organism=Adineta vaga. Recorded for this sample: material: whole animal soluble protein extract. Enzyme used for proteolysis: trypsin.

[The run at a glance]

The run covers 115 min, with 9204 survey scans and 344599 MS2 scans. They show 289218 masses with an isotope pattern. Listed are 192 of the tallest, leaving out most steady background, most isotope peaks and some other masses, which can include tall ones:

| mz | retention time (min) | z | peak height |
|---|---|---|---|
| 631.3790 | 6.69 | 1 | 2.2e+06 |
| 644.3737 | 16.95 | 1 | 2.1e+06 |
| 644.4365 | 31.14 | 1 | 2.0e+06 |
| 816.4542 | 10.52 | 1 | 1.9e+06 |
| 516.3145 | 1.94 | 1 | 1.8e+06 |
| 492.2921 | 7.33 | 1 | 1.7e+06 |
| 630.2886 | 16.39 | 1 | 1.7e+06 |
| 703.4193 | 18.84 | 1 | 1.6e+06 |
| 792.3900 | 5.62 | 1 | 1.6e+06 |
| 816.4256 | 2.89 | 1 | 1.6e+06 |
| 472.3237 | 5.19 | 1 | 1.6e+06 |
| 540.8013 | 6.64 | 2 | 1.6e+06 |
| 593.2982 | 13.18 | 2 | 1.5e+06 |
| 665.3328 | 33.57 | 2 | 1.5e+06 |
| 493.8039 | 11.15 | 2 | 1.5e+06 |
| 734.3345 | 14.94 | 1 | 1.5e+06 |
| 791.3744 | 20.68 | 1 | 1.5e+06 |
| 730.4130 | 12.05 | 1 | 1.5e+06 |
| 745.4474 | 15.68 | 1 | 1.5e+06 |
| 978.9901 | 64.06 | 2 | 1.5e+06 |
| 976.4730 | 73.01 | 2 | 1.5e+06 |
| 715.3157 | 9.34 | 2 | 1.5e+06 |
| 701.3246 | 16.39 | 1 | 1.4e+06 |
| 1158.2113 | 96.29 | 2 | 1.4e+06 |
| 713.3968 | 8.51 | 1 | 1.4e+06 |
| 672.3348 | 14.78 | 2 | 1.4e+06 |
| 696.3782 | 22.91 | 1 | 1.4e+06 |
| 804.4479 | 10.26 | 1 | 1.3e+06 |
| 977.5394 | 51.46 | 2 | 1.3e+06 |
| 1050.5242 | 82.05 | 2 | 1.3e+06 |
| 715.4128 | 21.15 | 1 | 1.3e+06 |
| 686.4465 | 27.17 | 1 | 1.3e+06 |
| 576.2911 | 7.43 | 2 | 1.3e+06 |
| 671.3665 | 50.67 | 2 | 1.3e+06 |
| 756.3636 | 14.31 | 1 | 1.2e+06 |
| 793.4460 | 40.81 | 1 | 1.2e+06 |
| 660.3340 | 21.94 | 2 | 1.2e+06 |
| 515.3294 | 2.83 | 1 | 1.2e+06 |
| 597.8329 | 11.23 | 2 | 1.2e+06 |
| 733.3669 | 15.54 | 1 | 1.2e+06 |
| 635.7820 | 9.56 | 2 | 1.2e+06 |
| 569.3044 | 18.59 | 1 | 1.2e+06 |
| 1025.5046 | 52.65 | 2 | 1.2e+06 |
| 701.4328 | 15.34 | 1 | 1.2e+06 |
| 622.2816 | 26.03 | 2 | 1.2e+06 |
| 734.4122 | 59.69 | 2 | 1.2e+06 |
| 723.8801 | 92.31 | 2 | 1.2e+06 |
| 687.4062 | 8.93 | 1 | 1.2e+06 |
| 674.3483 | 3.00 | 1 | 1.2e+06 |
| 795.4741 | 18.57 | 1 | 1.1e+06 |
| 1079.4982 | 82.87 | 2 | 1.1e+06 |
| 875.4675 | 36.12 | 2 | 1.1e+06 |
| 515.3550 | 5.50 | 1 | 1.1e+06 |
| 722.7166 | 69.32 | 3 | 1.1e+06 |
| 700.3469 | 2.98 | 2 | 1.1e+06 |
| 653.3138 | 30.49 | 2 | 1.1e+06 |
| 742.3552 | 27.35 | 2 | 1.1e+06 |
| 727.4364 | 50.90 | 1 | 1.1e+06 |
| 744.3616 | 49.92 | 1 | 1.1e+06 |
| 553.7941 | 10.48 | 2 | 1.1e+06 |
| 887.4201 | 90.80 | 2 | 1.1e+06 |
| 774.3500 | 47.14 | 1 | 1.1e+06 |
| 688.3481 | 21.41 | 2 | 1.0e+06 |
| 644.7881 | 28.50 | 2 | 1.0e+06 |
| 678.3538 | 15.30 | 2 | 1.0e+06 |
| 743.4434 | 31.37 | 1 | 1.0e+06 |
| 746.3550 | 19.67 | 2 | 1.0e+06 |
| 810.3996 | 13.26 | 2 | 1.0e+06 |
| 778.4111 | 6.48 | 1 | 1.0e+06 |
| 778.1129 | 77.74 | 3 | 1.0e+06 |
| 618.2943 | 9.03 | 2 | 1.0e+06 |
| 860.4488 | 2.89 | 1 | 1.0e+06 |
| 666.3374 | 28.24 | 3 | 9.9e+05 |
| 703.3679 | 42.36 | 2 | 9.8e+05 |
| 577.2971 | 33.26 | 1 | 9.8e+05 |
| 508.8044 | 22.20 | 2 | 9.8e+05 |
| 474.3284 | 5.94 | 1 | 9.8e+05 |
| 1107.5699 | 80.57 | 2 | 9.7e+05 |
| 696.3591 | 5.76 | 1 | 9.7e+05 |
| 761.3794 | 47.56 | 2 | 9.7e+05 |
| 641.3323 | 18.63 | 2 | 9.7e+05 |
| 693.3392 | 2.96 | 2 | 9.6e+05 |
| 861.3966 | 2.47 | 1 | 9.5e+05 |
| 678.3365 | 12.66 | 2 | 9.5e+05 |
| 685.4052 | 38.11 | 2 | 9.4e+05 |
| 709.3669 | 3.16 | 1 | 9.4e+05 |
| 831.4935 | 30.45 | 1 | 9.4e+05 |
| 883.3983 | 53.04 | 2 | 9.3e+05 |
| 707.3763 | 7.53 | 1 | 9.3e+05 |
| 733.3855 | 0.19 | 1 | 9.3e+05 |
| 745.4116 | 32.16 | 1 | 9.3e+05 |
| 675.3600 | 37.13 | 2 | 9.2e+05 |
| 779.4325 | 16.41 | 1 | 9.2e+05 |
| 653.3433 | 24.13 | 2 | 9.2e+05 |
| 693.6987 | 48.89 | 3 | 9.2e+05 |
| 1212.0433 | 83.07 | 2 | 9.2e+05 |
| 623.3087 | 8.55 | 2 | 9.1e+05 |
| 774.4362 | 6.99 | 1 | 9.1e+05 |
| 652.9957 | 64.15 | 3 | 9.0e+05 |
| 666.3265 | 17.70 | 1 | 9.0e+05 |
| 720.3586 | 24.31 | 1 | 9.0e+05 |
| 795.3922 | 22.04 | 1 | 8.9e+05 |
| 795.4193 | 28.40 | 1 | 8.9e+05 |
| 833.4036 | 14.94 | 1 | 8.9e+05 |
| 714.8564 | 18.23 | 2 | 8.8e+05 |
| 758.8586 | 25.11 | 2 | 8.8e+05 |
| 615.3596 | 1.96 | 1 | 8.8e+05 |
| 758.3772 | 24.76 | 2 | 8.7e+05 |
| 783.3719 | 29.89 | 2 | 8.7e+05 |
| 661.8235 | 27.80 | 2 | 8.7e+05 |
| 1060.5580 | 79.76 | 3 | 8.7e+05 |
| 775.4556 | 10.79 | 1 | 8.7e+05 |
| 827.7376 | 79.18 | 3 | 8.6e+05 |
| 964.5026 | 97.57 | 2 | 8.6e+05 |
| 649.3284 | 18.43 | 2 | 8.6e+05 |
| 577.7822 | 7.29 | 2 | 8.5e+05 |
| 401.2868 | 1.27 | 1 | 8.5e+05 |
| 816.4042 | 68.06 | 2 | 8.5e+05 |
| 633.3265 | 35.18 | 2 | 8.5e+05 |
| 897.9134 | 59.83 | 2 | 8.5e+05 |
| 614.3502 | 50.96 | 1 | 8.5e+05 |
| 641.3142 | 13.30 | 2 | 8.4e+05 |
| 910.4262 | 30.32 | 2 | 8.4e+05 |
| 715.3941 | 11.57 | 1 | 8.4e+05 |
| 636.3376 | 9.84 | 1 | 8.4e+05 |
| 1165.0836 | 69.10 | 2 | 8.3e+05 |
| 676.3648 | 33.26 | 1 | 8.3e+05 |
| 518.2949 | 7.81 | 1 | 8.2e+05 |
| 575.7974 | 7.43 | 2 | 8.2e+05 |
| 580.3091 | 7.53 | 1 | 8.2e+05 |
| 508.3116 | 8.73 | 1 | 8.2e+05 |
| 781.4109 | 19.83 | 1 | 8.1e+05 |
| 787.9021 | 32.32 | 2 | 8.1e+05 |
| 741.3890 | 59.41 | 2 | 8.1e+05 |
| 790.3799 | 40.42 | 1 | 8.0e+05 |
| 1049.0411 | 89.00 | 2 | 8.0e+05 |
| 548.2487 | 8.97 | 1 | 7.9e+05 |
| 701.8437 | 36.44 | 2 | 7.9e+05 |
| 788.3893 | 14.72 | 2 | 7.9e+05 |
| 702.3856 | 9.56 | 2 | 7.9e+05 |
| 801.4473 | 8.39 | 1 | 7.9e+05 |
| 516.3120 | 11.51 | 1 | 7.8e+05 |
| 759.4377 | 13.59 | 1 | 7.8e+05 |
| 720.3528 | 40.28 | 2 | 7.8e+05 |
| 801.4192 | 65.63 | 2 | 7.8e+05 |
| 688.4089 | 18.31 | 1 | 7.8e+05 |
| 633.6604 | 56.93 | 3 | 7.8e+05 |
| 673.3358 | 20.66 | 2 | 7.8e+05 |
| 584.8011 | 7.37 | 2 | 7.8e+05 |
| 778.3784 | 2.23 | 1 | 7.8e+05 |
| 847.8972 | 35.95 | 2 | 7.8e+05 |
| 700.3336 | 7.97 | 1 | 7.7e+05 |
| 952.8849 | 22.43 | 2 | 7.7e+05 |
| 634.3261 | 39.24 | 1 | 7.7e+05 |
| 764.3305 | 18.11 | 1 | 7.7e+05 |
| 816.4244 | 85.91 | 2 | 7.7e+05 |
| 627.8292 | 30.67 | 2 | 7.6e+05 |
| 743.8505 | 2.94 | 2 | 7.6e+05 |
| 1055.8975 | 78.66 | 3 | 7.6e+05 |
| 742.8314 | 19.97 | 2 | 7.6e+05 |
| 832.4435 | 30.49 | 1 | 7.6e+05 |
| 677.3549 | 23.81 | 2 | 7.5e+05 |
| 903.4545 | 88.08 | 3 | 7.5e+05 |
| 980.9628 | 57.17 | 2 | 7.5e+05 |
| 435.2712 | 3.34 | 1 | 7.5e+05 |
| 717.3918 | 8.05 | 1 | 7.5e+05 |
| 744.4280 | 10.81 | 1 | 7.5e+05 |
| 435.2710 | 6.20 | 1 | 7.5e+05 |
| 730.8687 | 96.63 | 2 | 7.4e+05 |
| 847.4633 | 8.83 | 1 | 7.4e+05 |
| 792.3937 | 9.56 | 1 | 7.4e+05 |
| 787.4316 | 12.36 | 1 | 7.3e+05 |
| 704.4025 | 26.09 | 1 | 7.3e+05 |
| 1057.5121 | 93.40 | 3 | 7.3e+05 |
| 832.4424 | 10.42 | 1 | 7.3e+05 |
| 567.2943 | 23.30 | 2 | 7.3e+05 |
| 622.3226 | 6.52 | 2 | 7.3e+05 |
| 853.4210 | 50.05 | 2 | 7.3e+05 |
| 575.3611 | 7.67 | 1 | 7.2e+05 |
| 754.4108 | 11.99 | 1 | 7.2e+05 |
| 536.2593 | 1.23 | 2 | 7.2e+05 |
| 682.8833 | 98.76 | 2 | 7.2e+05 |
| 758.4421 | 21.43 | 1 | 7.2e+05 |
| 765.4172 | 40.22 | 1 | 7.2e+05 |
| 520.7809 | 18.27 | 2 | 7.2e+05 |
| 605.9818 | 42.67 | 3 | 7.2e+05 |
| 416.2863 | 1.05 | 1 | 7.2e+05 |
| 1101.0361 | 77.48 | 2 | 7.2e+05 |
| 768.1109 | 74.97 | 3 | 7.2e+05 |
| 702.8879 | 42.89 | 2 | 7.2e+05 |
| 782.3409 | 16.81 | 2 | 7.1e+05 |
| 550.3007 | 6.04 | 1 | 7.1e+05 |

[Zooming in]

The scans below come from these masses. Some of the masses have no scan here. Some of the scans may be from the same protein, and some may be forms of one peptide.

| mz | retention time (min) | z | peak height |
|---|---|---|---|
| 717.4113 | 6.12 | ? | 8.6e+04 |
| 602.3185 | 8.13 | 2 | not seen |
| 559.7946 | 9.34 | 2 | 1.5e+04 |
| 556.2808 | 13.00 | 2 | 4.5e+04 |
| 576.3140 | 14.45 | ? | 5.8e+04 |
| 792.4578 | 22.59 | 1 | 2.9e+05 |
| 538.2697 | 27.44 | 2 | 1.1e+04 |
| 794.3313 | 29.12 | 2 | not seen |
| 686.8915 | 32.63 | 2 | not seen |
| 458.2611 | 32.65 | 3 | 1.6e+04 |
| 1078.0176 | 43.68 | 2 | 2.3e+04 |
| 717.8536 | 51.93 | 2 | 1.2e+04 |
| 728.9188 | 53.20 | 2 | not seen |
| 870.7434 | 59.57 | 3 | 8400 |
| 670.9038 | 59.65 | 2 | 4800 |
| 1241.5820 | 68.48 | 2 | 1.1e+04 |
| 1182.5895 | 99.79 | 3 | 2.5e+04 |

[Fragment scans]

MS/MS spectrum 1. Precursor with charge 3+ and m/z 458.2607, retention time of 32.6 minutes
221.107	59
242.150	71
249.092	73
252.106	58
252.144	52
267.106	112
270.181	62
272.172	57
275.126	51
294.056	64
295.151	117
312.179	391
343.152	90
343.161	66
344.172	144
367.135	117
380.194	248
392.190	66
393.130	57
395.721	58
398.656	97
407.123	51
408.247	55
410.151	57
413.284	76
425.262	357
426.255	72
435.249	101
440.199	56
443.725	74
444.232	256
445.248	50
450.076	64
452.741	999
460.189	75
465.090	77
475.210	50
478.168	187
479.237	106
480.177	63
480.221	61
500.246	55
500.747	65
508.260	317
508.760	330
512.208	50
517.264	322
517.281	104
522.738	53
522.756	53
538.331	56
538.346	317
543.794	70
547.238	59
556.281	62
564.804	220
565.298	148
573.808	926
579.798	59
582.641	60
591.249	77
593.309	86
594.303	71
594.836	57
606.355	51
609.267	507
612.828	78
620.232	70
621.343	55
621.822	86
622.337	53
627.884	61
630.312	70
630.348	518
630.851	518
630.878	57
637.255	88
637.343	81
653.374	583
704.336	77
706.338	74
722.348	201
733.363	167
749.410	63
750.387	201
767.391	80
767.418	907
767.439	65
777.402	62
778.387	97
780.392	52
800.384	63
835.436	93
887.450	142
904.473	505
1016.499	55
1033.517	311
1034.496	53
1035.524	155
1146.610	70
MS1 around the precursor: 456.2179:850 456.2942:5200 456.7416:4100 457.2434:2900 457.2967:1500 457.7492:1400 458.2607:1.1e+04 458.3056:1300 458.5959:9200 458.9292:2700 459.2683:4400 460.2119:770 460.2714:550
Hits: no reliable match

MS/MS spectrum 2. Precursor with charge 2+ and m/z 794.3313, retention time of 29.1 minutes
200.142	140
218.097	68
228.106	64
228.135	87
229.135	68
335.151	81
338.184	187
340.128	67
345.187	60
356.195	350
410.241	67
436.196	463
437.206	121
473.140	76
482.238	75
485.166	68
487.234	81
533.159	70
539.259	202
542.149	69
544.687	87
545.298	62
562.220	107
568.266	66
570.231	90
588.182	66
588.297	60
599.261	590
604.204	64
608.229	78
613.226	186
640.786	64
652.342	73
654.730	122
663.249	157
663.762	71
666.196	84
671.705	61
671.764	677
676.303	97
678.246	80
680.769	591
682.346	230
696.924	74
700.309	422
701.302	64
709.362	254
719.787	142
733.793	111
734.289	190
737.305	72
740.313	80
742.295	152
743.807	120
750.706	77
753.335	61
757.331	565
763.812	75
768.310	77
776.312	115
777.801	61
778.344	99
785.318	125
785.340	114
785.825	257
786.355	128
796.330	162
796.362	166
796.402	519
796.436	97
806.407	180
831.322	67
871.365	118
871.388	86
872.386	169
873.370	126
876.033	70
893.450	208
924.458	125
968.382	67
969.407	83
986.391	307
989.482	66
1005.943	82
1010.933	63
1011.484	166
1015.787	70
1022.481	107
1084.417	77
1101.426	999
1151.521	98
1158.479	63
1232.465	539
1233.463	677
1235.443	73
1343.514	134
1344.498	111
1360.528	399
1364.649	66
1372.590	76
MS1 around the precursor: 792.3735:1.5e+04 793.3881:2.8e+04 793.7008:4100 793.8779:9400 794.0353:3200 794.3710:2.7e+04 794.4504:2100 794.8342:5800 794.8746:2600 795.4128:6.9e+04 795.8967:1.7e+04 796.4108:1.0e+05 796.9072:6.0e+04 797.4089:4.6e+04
Hits:
- NIQMDDNGTYTC(cam)R: 0.99
Assignments: [(335.151, "y2 +C(cam)R"), (436.196, "y3 +T"), (599.261, "y4 +Y"), (700.309, "y5 +T"), (757.331, "y6 +G"), (871.365, "y7 +N"), (986.391, "y8 +D"), (1101.426, "y9 +D"), (1232.465, "y10 +M"), (1360.528, "y11 +Q"), (680.769, "y11++"), (737.305, "y12++ +I"), (228.135, "b2 +NI"), (356.195, "b3 +Q"), (487.234, "b4 +M"), (831.322, "b7 +DDN"), (740.313, "y6-NH3"), (968.382, "y8-H2O"), (1084.417, "y9-NH3"), (608.229, "y10-NH3++"), (1343.514, "y11-NH3"), (671.764, "y11-H2O++"), (338.184, "b3-H2O"), (200.142, "a2"), (785.318, "p-H2O++"), (785.825, "p-NH3++"), (1233.463, "y10 iso1")]

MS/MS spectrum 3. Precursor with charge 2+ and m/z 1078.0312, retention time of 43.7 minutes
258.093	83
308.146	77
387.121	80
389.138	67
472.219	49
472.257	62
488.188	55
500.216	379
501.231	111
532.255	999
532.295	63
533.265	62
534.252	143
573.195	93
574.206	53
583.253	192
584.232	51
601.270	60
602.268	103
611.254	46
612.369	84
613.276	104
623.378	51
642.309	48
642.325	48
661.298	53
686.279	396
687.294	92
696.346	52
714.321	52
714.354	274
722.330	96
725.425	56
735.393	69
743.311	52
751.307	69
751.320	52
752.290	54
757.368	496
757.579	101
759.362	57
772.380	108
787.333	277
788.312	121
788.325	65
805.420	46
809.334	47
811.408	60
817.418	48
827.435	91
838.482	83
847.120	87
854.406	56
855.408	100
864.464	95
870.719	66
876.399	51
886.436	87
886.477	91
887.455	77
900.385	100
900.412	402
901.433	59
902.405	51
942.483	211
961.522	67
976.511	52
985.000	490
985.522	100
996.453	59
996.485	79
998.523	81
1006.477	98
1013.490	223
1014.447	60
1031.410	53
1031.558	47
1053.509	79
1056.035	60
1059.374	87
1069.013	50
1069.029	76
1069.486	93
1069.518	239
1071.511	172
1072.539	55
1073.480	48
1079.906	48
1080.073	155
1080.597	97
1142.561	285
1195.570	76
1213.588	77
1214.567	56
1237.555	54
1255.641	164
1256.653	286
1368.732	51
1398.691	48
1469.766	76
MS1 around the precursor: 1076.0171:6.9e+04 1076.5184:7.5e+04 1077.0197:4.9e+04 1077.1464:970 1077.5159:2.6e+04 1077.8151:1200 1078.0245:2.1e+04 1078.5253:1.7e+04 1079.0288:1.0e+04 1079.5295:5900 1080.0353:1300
Hits: no peptide assigned

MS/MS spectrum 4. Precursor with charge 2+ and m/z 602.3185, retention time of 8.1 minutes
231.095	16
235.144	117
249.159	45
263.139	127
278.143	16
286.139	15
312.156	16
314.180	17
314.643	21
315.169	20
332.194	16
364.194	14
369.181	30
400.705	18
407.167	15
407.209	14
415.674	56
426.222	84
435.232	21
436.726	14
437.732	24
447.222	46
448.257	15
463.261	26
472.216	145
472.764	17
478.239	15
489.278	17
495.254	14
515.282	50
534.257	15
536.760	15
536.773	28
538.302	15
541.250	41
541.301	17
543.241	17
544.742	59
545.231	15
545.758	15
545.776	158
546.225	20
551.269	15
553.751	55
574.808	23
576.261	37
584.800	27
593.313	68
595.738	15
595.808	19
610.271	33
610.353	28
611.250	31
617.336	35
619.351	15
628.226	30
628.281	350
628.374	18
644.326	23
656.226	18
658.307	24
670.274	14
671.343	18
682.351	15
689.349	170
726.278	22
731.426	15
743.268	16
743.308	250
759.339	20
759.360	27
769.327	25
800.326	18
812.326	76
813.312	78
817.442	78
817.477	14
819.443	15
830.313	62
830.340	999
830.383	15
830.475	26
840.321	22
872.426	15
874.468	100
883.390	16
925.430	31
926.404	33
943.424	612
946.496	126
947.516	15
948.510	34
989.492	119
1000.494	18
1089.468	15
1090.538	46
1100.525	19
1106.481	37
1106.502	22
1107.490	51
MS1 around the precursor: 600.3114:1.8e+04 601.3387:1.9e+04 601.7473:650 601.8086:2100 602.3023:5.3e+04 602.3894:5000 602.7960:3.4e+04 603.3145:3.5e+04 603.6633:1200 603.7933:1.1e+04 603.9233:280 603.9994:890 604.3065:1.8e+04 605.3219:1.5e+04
Hits:
- LTDGKLEDQGK: 0.99
Assignments: [(332.194, "y3 +QGK"), (447.222, "y4 +D"), (576.261, "y5 +E"), (689.349, "y6 +L"), (817.442, "y7 +K"), (874.468, "y8 +G"), (437.732, "y8++"), (989.492, "y9 +D"), (495.254, "y9++"), (1090.538, "y10 +T"), (545.776, "y10++"), (515.282, "b5"), (628.374, "b6 +L"), (872.426, "b8 +ED"), (436.726, "b8++"), (1000.494, "b9 +Q"), (314.180, "y3-H2O"), (315.169, "y3-NH3"), (671.343, "y6-H2O"), (400.705, "y7-NH3++"), (536.773, "y10-H2O++"), (312.156, "b3-H2O"), (369.181, "b4-H2O"), (610.353, "b6-H2O"), (593.313, "p-H2O++")]

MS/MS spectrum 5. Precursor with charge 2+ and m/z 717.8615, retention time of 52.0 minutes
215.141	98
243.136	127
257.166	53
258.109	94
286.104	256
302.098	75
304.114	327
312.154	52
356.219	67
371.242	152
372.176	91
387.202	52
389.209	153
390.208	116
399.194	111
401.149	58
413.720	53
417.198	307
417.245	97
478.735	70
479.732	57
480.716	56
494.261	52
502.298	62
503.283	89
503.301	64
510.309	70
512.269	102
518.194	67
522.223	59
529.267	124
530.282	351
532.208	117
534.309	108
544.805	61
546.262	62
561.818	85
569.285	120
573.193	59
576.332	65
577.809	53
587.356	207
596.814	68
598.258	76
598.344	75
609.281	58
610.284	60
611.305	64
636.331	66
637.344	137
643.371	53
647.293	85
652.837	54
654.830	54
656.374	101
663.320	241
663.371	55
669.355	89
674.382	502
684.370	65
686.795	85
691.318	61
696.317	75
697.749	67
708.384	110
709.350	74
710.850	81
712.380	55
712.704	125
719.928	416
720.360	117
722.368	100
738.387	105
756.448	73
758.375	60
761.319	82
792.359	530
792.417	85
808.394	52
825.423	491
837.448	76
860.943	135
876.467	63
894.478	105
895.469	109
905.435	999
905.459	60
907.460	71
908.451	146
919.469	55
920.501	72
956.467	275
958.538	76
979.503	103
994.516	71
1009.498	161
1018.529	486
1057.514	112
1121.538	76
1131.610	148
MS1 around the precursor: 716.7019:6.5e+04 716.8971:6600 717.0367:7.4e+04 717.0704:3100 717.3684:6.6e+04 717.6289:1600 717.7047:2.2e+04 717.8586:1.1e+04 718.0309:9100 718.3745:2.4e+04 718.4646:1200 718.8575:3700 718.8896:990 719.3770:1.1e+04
Hits:
- SSELILEC(cam)ELNK: 0.95
Assignments: [(503.283, "y4"), (663.320, "y5 +C(cam)"), (792.359, "y6 +E"), (905.435, "y7 +L"), (1018.529, "y8 +I"), (1131.610, "y9 +L"), (304.114, "b3 +SSE"), (417.198, "b4 +L"), (530.282, "b5 +I"), (643.371, "b6 +L"), (286.104, "b3-H2O"), (399.194, "b4-H2O"), (512.269, "b5-H2O"), (709.350, "p-NH3++"), (356.219, "int ELI"), (532.208, "int LEC(cam)E")]

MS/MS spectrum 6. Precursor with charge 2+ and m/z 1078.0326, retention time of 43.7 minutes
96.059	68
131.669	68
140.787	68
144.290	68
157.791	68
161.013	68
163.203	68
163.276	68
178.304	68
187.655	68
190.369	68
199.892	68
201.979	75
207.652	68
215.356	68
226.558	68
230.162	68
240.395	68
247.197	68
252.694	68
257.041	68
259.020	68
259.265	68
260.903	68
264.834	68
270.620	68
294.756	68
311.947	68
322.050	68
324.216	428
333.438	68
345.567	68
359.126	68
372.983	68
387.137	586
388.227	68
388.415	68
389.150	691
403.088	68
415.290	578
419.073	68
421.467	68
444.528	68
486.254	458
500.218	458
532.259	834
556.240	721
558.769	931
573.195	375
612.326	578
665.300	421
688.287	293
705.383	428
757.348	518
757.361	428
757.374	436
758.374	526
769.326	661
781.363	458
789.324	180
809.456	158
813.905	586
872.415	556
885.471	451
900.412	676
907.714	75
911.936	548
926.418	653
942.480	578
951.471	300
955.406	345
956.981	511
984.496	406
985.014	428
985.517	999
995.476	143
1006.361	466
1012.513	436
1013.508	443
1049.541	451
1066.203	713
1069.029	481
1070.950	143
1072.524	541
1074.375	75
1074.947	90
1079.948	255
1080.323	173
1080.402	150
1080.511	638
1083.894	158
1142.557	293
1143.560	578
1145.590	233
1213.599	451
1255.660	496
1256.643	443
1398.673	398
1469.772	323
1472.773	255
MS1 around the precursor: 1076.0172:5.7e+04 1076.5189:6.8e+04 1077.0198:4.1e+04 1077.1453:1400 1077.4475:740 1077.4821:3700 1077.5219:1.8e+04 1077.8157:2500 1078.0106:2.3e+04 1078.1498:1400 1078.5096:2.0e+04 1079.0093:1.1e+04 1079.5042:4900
Hits: none found

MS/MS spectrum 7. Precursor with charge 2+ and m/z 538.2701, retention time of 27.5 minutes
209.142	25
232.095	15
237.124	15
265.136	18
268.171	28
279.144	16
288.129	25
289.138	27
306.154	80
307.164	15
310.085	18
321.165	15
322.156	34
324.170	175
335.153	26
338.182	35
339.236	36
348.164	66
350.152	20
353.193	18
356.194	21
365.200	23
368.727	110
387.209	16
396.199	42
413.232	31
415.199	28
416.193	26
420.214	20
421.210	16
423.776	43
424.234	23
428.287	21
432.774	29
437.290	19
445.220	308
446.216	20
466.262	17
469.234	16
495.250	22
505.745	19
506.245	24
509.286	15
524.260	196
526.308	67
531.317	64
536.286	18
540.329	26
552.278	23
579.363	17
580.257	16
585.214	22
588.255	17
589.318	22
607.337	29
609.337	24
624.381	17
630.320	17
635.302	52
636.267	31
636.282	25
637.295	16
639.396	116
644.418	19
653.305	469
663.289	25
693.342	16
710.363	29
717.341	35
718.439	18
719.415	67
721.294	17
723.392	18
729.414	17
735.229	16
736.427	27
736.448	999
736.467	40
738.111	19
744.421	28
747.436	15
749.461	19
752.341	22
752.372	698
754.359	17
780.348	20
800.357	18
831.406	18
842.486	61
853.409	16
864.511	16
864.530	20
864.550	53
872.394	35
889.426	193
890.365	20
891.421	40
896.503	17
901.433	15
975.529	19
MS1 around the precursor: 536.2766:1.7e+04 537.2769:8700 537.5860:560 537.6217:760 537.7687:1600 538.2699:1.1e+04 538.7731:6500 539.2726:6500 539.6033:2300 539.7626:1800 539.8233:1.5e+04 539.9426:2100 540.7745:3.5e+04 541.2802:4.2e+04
Hits:
- SVHVEWYR: 0.99
Assignments: [(338.182, "y2 +YR"), (524.260, "y3 +W"), (653.305, "y4 +E"), (752.372, "y5 +V"), (889.426, "y6 +H"), (445.220, "y6++"), (324.170, "b3 +SVH"), (552.278, "b5 +VE"), (636.282, "y4-NH3"), (306.154, "b3-H2O"), (322.156, "int WY-CO"), (350.152, "int WY"), (415.199, "int VEW")]

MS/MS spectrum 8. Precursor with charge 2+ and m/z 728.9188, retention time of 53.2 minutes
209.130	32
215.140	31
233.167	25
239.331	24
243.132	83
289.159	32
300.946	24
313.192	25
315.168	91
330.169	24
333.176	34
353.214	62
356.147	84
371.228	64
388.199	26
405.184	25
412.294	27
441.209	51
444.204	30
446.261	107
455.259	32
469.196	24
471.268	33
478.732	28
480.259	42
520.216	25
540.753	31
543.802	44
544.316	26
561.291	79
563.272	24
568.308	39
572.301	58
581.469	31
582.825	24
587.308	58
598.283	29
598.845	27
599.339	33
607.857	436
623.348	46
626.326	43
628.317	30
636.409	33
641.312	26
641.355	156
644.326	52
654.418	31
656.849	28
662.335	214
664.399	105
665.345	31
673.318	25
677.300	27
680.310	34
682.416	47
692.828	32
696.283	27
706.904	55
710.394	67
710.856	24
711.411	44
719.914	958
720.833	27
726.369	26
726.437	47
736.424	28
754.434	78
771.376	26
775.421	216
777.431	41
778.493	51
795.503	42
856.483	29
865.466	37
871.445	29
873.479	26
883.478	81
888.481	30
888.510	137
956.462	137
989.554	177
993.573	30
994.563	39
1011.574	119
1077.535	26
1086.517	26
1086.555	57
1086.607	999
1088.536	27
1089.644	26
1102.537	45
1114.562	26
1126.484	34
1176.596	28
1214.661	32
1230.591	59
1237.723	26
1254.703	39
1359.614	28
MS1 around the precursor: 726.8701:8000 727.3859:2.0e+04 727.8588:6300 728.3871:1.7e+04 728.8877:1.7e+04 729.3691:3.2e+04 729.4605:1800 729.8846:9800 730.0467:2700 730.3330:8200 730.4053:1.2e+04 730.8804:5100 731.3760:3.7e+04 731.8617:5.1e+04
Hits:
- EIKPTIITDLEGK: 0.99
Assignments: [(333.176, "y3 +EGK"), (446.261, "y4 +L"), (561.291, "y5 +D"), (662.335, "y6 +T"), (775.421, "y7 +I"), (888.510, "y8 +I"), (989.554, "y9 +T"), (1086.607, "y10 +P"), (543.802, "y10++"), (607.857, "y11++ +K"), (664.399, "y12++ +I"), (243.132, "b2 +EI"), (371.228, "b3 +K"), (682.416, "b6 +PTI"), (795.503, "b7 +I"), (1011.574, "b9 +TD"), (315.168, "y3-H2O"), (644.326, "y6-H2O"), (598.845, "y11-H2O++"), (599.339, "y11-NH3++"), (353.214, "b3-H2O"), (993.573, "b9-H2O"), (994.563, "b9-NH3"), (215.140, "a2"), (654.418, "a6"), (719.914, "p-H2O++"), (330.169, "int ITD"), (641.355, "int PTIITD")]

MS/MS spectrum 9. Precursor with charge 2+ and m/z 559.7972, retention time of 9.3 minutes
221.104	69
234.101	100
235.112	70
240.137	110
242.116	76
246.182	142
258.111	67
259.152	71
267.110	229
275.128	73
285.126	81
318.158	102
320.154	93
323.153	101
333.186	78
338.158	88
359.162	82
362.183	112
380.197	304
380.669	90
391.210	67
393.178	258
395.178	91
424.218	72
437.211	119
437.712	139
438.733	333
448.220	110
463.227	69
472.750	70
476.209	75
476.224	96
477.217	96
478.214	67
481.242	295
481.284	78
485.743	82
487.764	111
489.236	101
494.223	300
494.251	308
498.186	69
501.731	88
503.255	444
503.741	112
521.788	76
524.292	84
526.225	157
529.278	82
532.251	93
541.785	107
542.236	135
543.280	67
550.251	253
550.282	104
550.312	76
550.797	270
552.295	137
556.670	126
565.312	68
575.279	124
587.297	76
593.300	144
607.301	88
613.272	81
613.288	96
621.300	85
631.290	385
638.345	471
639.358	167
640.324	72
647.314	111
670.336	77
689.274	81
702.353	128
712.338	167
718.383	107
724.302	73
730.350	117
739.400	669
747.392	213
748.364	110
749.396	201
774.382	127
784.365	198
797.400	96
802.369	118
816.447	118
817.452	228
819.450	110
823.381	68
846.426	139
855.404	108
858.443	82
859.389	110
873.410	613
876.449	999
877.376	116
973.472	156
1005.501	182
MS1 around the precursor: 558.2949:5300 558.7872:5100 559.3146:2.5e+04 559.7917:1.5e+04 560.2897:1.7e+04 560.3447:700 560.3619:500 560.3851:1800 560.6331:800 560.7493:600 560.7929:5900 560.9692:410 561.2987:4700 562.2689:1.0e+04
Hits:
- LEHTGTYAVK: 0.99
Assignments: [(246.182, "y2 +VK"), (638.345, "y6"), (739.400, "y7 +T"), (438.733, "y8++ +H"), (1005.501, "y9 +E"), (503.255, "y9++"), (380.197, "b3 +LEH"), (481.242, "b4 +T"), (802.369, "b7 +GTY"), (873.410, "b8 +A"), (437.211, "b8++"), (858.443, "y8-H2O"), (494.251, "y9-H2O++"), (362.183, "b3-H2O"), (463.227, "b4-H2O"), (621.300, "b6-H2O"), (784.365, "b7-H2O"), (855.404, "b8-H2O"), (774.382, "a7"), (267.110, "int EH"), (393.178, "int GTYA")]

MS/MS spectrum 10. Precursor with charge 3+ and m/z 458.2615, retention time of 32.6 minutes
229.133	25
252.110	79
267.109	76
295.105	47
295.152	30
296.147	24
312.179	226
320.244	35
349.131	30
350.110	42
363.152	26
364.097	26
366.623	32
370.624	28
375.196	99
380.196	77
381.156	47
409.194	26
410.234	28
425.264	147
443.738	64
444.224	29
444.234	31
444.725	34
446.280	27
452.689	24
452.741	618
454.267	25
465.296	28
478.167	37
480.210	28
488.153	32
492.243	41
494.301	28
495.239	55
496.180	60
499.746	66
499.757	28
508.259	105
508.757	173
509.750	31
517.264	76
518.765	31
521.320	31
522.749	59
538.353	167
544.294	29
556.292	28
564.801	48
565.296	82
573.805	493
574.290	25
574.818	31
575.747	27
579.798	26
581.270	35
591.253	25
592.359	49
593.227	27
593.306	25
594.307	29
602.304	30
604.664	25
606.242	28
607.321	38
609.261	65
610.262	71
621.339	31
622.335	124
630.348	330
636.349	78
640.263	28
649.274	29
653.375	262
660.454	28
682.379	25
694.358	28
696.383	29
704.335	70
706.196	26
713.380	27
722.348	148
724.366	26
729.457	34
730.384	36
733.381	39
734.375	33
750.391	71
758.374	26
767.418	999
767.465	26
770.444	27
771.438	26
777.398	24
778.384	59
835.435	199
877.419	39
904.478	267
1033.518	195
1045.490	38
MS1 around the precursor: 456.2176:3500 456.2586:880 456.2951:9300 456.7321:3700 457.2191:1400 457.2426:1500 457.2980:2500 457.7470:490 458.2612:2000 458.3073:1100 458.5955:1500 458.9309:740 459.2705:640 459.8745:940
Hits: not identified

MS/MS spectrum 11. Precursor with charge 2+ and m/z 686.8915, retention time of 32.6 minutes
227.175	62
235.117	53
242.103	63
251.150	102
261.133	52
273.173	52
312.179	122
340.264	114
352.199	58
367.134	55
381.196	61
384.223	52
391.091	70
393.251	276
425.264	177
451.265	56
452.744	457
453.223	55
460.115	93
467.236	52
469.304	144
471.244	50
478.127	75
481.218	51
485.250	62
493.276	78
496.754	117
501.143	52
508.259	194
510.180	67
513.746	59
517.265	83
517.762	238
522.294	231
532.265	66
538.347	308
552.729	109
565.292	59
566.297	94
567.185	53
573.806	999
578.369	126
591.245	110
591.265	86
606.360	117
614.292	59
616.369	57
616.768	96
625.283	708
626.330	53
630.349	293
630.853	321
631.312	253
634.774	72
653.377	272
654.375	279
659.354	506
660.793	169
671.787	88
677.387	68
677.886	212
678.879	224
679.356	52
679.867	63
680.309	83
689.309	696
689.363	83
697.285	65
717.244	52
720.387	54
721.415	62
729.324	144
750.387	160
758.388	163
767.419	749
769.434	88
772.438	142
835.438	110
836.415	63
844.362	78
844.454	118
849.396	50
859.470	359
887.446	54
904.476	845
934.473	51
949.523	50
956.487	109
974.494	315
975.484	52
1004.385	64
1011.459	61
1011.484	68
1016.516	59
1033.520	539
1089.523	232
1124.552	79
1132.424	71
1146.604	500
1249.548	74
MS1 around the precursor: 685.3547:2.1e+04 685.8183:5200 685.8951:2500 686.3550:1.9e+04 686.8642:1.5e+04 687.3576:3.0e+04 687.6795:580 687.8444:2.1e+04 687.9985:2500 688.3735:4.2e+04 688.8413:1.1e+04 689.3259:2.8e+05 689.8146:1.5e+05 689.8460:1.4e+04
Hits:
- IILEHNDLVHR(me): 0.50
- anything else: 0.50
Assignments: [(425.264, "y3 +VHR(me)"), (538.347, "y4 +L"), (653.377, "y5 +D"), (767.419, "y6 +N"), (904.476, "y7 +H"), (452.744, "y7++"), (1033.520, "y8 +E"), (517.265, "y8++"), (1146.604, "y9 +L"), (573.806, "y9++"), (630.349, "y10++ +I"), (227.175, "b2 +II"), (340.264, "b3 +L"), (469.304, "b4 +E"), (606.360, "b5 +H"), (835.438, "b7 +ND"), (750.387, "y6-NH3"), (887.446, "y7-NH3"), (508.259, "y8-H2O++"), (565.292, "y9-NH3++"), (578.369, "a5"), (677.886, "p-H2O++"), (493.276, "int ILEH"), (630.853, "y10++ iso1")]

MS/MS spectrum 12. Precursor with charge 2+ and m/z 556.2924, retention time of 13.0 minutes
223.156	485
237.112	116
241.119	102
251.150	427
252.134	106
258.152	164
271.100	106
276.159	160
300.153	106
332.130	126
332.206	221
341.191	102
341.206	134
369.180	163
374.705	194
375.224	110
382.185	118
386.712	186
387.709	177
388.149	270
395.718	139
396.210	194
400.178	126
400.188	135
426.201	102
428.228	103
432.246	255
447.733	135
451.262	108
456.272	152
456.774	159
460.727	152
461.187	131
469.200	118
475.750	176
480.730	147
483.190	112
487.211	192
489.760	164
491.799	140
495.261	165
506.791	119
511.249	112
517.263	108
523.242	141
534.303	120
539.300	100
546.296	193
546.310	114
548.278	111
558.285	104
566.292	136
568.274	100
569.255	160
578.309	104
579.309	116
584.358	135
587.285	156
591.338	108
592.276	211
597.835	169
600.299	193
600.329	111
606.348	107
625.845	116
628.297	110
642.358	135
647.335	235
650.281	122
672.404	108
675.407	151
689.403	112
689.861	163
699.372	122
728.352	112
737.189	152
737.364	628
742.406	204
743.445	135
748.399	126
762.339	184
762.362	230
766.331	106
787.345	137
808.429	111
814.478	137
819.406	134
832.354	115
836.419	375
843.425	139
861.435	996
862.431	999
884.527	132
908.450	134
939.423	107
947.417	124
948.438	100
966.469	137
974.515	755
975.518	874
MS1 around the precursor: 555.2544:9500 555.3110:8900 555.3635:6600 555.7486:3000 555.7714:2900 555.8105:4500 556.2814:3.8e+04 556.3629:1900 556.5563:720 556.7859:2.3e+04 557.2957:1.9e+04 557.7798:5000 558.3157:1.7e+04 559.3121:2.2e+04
Hits:
- HLVDTNGVEK: 0.99
Assignments: [(276.159, "y2 +EK"), (375.224, "y3 +V"), (432.246, "y4 +G"), (546.296, "y5 +N"), (647.335, "y6 +T"), (762.362, "y7 +D"), (861.435, "y8 +V"), (974.515, "y9 +L"), (251.150, "b2 +HL"), (566.292, "b5 +VDT"), (737.364, "b7 +NG"), (369.180, "b7++"), (836.419, "b8 +V"), (843.425, "y8-H2O"), (332.206, "b3-H2O"), (548.278, "b5-H2O"), (819.406, "b8-NH3"), (948.438, "b9-NH3"), (223.156, "a2"), (808.429, "a8"), (388.149, "int DTNG"), (862.431, "y8 iso1"), (975.518, "y9 iso1")]

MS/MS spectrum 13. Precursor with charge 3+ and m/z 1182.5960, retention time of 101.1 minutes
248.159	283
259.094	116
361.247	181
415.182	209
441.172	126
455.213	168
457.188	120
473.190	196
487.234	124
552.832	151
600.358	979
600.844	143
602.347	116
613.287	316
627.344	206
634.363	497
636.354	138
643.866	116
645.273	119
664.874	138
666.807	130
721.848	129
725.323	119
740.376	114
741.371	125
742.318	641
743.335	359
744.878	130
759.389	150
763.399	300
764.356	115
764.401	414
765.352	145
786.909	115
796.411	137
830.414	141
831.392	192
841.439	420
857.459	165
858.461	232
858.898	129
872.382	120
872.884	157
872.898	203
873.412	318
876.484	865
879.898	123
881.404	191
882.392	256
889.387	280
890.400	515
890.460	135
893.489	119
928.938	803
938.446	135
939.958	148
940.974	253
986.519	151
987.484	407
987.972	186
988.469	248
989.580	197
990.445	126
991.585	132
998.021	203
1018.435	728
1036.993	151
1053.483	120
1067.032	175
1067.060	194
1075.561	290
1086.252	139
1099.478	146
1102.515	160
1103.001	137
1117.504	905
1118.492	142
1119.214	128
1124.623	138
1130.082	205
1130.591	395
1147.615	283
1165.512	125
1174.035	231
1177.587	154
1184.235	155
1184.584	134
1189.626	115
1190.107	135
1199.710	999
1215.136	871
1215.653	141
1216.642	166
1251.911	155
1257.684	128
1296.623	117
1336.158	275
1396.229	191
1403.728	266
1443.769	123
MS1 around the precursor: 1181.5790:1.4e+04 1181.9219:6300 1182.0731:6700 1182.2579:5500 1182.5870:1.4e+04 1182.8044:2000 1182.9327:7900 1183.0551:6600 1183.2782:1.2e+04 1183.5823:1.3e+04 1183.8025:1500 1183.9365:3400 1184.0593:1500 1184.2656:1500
Hits: unidentified

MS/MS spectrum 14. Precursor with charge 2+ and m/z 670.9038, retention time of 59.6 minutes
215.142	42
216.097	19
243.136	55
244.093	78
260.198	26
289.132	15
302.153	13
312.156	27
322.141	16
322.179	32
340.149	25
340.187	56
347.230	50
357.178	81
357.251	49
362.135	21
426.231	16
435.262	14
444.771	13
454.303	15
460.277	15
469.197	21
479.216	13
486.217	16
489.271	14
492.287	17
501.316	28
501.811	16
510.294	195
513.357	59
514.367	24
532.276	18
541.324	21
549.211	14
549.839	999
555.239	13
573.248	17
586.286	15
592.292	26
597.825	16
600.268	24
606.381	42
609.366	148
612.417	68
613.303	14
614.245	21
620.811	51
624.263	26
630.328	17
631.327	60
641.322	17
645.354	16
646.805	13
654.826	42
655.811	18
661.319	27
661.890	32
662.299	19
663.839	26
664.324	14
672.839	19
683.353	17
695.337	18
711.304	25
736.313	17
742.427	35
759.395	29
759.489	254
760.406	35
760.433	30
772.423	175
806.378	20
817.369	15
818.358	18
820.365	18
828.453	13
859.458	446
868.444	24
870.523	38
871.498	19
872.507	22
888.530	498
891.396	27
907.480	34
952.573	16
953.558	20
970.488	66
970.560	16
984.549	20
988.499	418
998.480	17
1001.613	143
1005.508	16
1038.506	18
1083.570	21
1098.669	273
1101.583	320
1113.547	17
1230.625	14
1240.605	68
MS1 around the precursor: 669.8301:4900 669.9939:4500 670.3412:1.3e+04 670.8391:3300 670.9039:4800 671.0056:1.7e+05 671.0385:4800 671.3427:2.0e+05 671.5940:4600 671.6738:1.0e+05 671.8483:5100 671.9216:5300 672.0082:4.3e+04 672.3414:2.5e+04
Hits: no peptide assigned

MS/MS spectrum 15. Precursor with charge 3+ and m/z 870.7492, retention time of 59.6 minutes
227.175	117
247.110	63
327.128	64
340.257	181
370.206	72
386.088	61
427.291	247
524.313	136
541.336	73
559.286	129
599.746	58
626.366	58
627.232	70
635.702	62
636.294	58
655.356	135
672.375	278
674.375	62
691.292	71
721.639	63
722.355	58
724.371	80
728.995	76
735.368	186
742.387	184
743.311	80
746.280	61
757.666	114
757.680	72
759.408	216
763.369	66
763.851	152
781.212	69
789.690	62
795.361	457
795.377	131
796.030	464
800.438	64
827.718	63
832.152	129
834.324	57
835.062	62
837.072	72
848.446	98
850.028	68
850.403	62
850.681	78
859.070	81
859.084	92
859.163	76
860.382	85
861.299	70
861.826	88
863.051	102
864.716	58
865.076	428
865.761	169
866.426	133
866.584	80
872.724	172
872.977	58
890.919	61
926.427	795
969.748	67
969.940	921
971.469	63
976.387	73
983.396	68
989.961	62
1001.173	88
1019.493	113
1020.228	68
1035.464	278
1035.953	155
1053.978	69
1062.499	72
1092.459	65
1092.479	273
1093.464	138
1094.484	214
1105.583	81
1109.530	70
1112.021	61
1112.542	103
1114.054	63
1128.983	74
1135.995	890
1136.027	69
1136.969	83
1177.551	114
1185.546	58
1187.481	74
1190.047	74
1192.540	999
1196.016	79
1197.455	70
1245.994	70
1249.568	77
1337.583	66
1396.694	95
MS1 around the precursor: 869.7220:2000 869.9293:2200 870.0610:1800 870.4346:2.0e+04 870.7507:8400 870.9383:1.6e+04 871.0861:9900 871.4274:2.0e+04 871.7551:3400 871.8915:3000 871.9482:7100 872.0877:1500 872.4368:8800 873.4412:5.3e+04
Hits:
- LIISNMSPNDEGNYDVITESDRK: 0.90
Assignments: [(735.368, "y6"), (848.446, "y7 +I"), (1396.694, "y12"), (763.369, "y13++ +E"), (926.427, "y16++ +PND"), (969.940, "y17++ +S"), (1035.464, "y18++ +M"), (1092.479, "y19++ +N"), (1135.995, "y20++ +S"), (757.666, "y20+++"), (1192.540, "y21++ +I"), (795.361, "y21+++"), (227.175, "b2 +LI"), (340.257, "b3 +I"), (427.291, "b4 +S"), (541.336, "b5 +N"), (672.375, "b6 +M"), (759.408, "b7 +S"), (524.313, "b5-NH3"), (655.356, "b6-NH3"), (742.387, "b7-NH3"), (865.076, "p-NH3+++"), (327.128, "int PND")]

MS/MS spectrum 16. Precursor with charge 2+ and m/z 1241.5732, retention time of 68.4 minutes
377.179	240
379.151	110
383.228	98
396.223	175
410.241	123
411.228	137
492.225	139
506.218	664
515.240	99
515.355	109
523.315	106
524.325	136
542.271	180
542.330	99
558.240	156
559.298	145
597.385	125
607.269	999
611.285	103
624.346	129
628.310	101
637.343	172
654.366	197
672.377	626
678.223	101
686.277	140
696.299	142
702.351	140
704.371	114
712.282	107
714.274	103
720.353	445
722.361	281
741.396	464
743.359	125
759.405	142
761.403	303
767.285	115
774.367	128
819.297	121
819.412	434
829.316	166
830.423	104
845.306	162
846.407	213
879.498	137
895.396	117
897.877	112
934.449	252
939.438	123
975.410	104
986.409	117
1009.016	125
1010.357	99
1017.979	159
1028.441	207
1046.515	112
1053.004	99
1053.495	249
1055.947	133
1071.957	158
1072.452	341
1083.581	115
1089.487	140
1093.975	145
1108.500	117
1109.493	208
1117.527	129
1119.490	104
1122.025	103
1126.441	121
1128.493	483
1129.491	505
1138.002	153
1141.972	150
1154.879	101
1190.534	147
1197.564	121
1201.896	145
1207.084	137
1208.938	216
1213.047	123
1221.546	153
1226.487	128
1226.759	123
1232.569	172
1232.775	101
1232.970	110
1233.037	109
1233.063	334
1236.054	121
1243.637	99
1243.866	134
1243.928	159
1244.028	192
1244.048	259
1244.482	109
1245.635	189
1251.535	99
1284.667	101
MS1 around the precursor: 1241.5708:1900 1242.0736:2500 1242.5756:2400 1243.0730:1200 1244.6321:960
Compared with scan 15, the neutral mass is about 128.09 Da lighter. Shared peaks include that scan's b6 and b7. Shifted by that mass, divided by the ion's charge: scan 15's y6 to 607.269 (y5 here), y7 to 720.353 (y6 here), y19++ to 1028.441 (y18++ here), y20++ to 1071.957 (y19++ here), y21++ to 1128.493 (y20++ here).
Hits:
- LIISNMSPNDEGNYDVITESDR: 0.99
Assignments: [(377.179, "y3 +SDR"), (506.218, "y4 +E"), (607.269, "y5 +T"), (720.353, "y6 +I"), (934.449, "y8 +DV"), (1028.441, "y18++"), (1071.957, "y19++ +S"), (1128.493, "y20++ +I"), (672.377, "b6"), (759.405, "b7 +S"), (1119.490, "y20-H2O++"), (654.366, "b6-H2O"), (741.396, "b7-H2O"), (1232.569, "p-H2O++"), (1233.063, "p-NH3++"), (1072.452, "y19++ iso1")]

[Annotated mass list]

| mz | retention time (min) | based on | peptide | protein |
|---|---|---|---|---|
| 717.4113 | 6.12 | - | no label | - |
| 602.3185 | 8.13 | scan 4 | LTDGKLEDQGK | Ig-like domain-containing protein (A0A815Q749) |
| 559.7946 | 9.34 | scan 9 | LEHTGTYAVK | Ig-like domain-containing protein (A0A815Q749) |
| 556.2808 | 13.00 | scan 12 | HLVDTNGVEK | Ig-like domain-containing protein (A0A815Q749) |
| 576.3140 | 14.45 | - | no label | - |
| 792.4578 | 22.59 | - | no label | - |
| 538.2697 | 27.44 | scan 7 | SVHVEWYR | Ig-like domain-containing protein (A0A815Q749) |
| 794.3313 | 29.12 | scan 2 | NIQMDDNGTYTC(cam)R | Ig-like domain-containing protein (A0A815Q749) |
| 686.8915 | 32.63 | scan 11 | IILEHNDLVHR(me) (only a guess) | Ig-like domain-containing protein (A0A815Q749), if the peptide is right |
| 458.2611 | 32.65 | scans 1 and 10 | no label | - |
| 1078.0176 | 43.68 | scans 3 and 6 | no label | - |
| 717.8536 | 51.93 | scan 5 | SSELILEC(cam)ELNK | Ig-like domain-containing protein (A0A815Q749) |
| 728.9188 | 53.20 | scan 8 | EIKPTIITDLEGK | Ig-like domain-containing protein (A0A815Q749) |
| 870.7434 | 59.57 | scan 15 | LIISNMSPNDEGNYDVITESDRK | Ig-like domain-containing protein (A0A815Q749) |
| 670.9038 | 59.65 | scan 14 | no label | - |
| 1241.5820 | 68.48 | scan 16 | LIISNMSPNDEGNYDVITESDR | Ig-like domain-containing protein (A0A815Q749) |
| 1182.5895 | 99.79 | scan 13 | no label | - |

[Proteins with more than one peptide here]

- Scans 2, 4, 5, 7, 8, 9, 12, 15 and 16: 9 peptides of Ig-like domain-containing protein (EDS130_LOCUS40038, A0A815Q749, Adineta ricciae). These scans cover residues 17249-17261, 17512-17521, 17547-17556, 17690-17712, 17739-17758, 17787-17799 and 17952-17962 of its 18656 residues. Scan 11 may belong here too.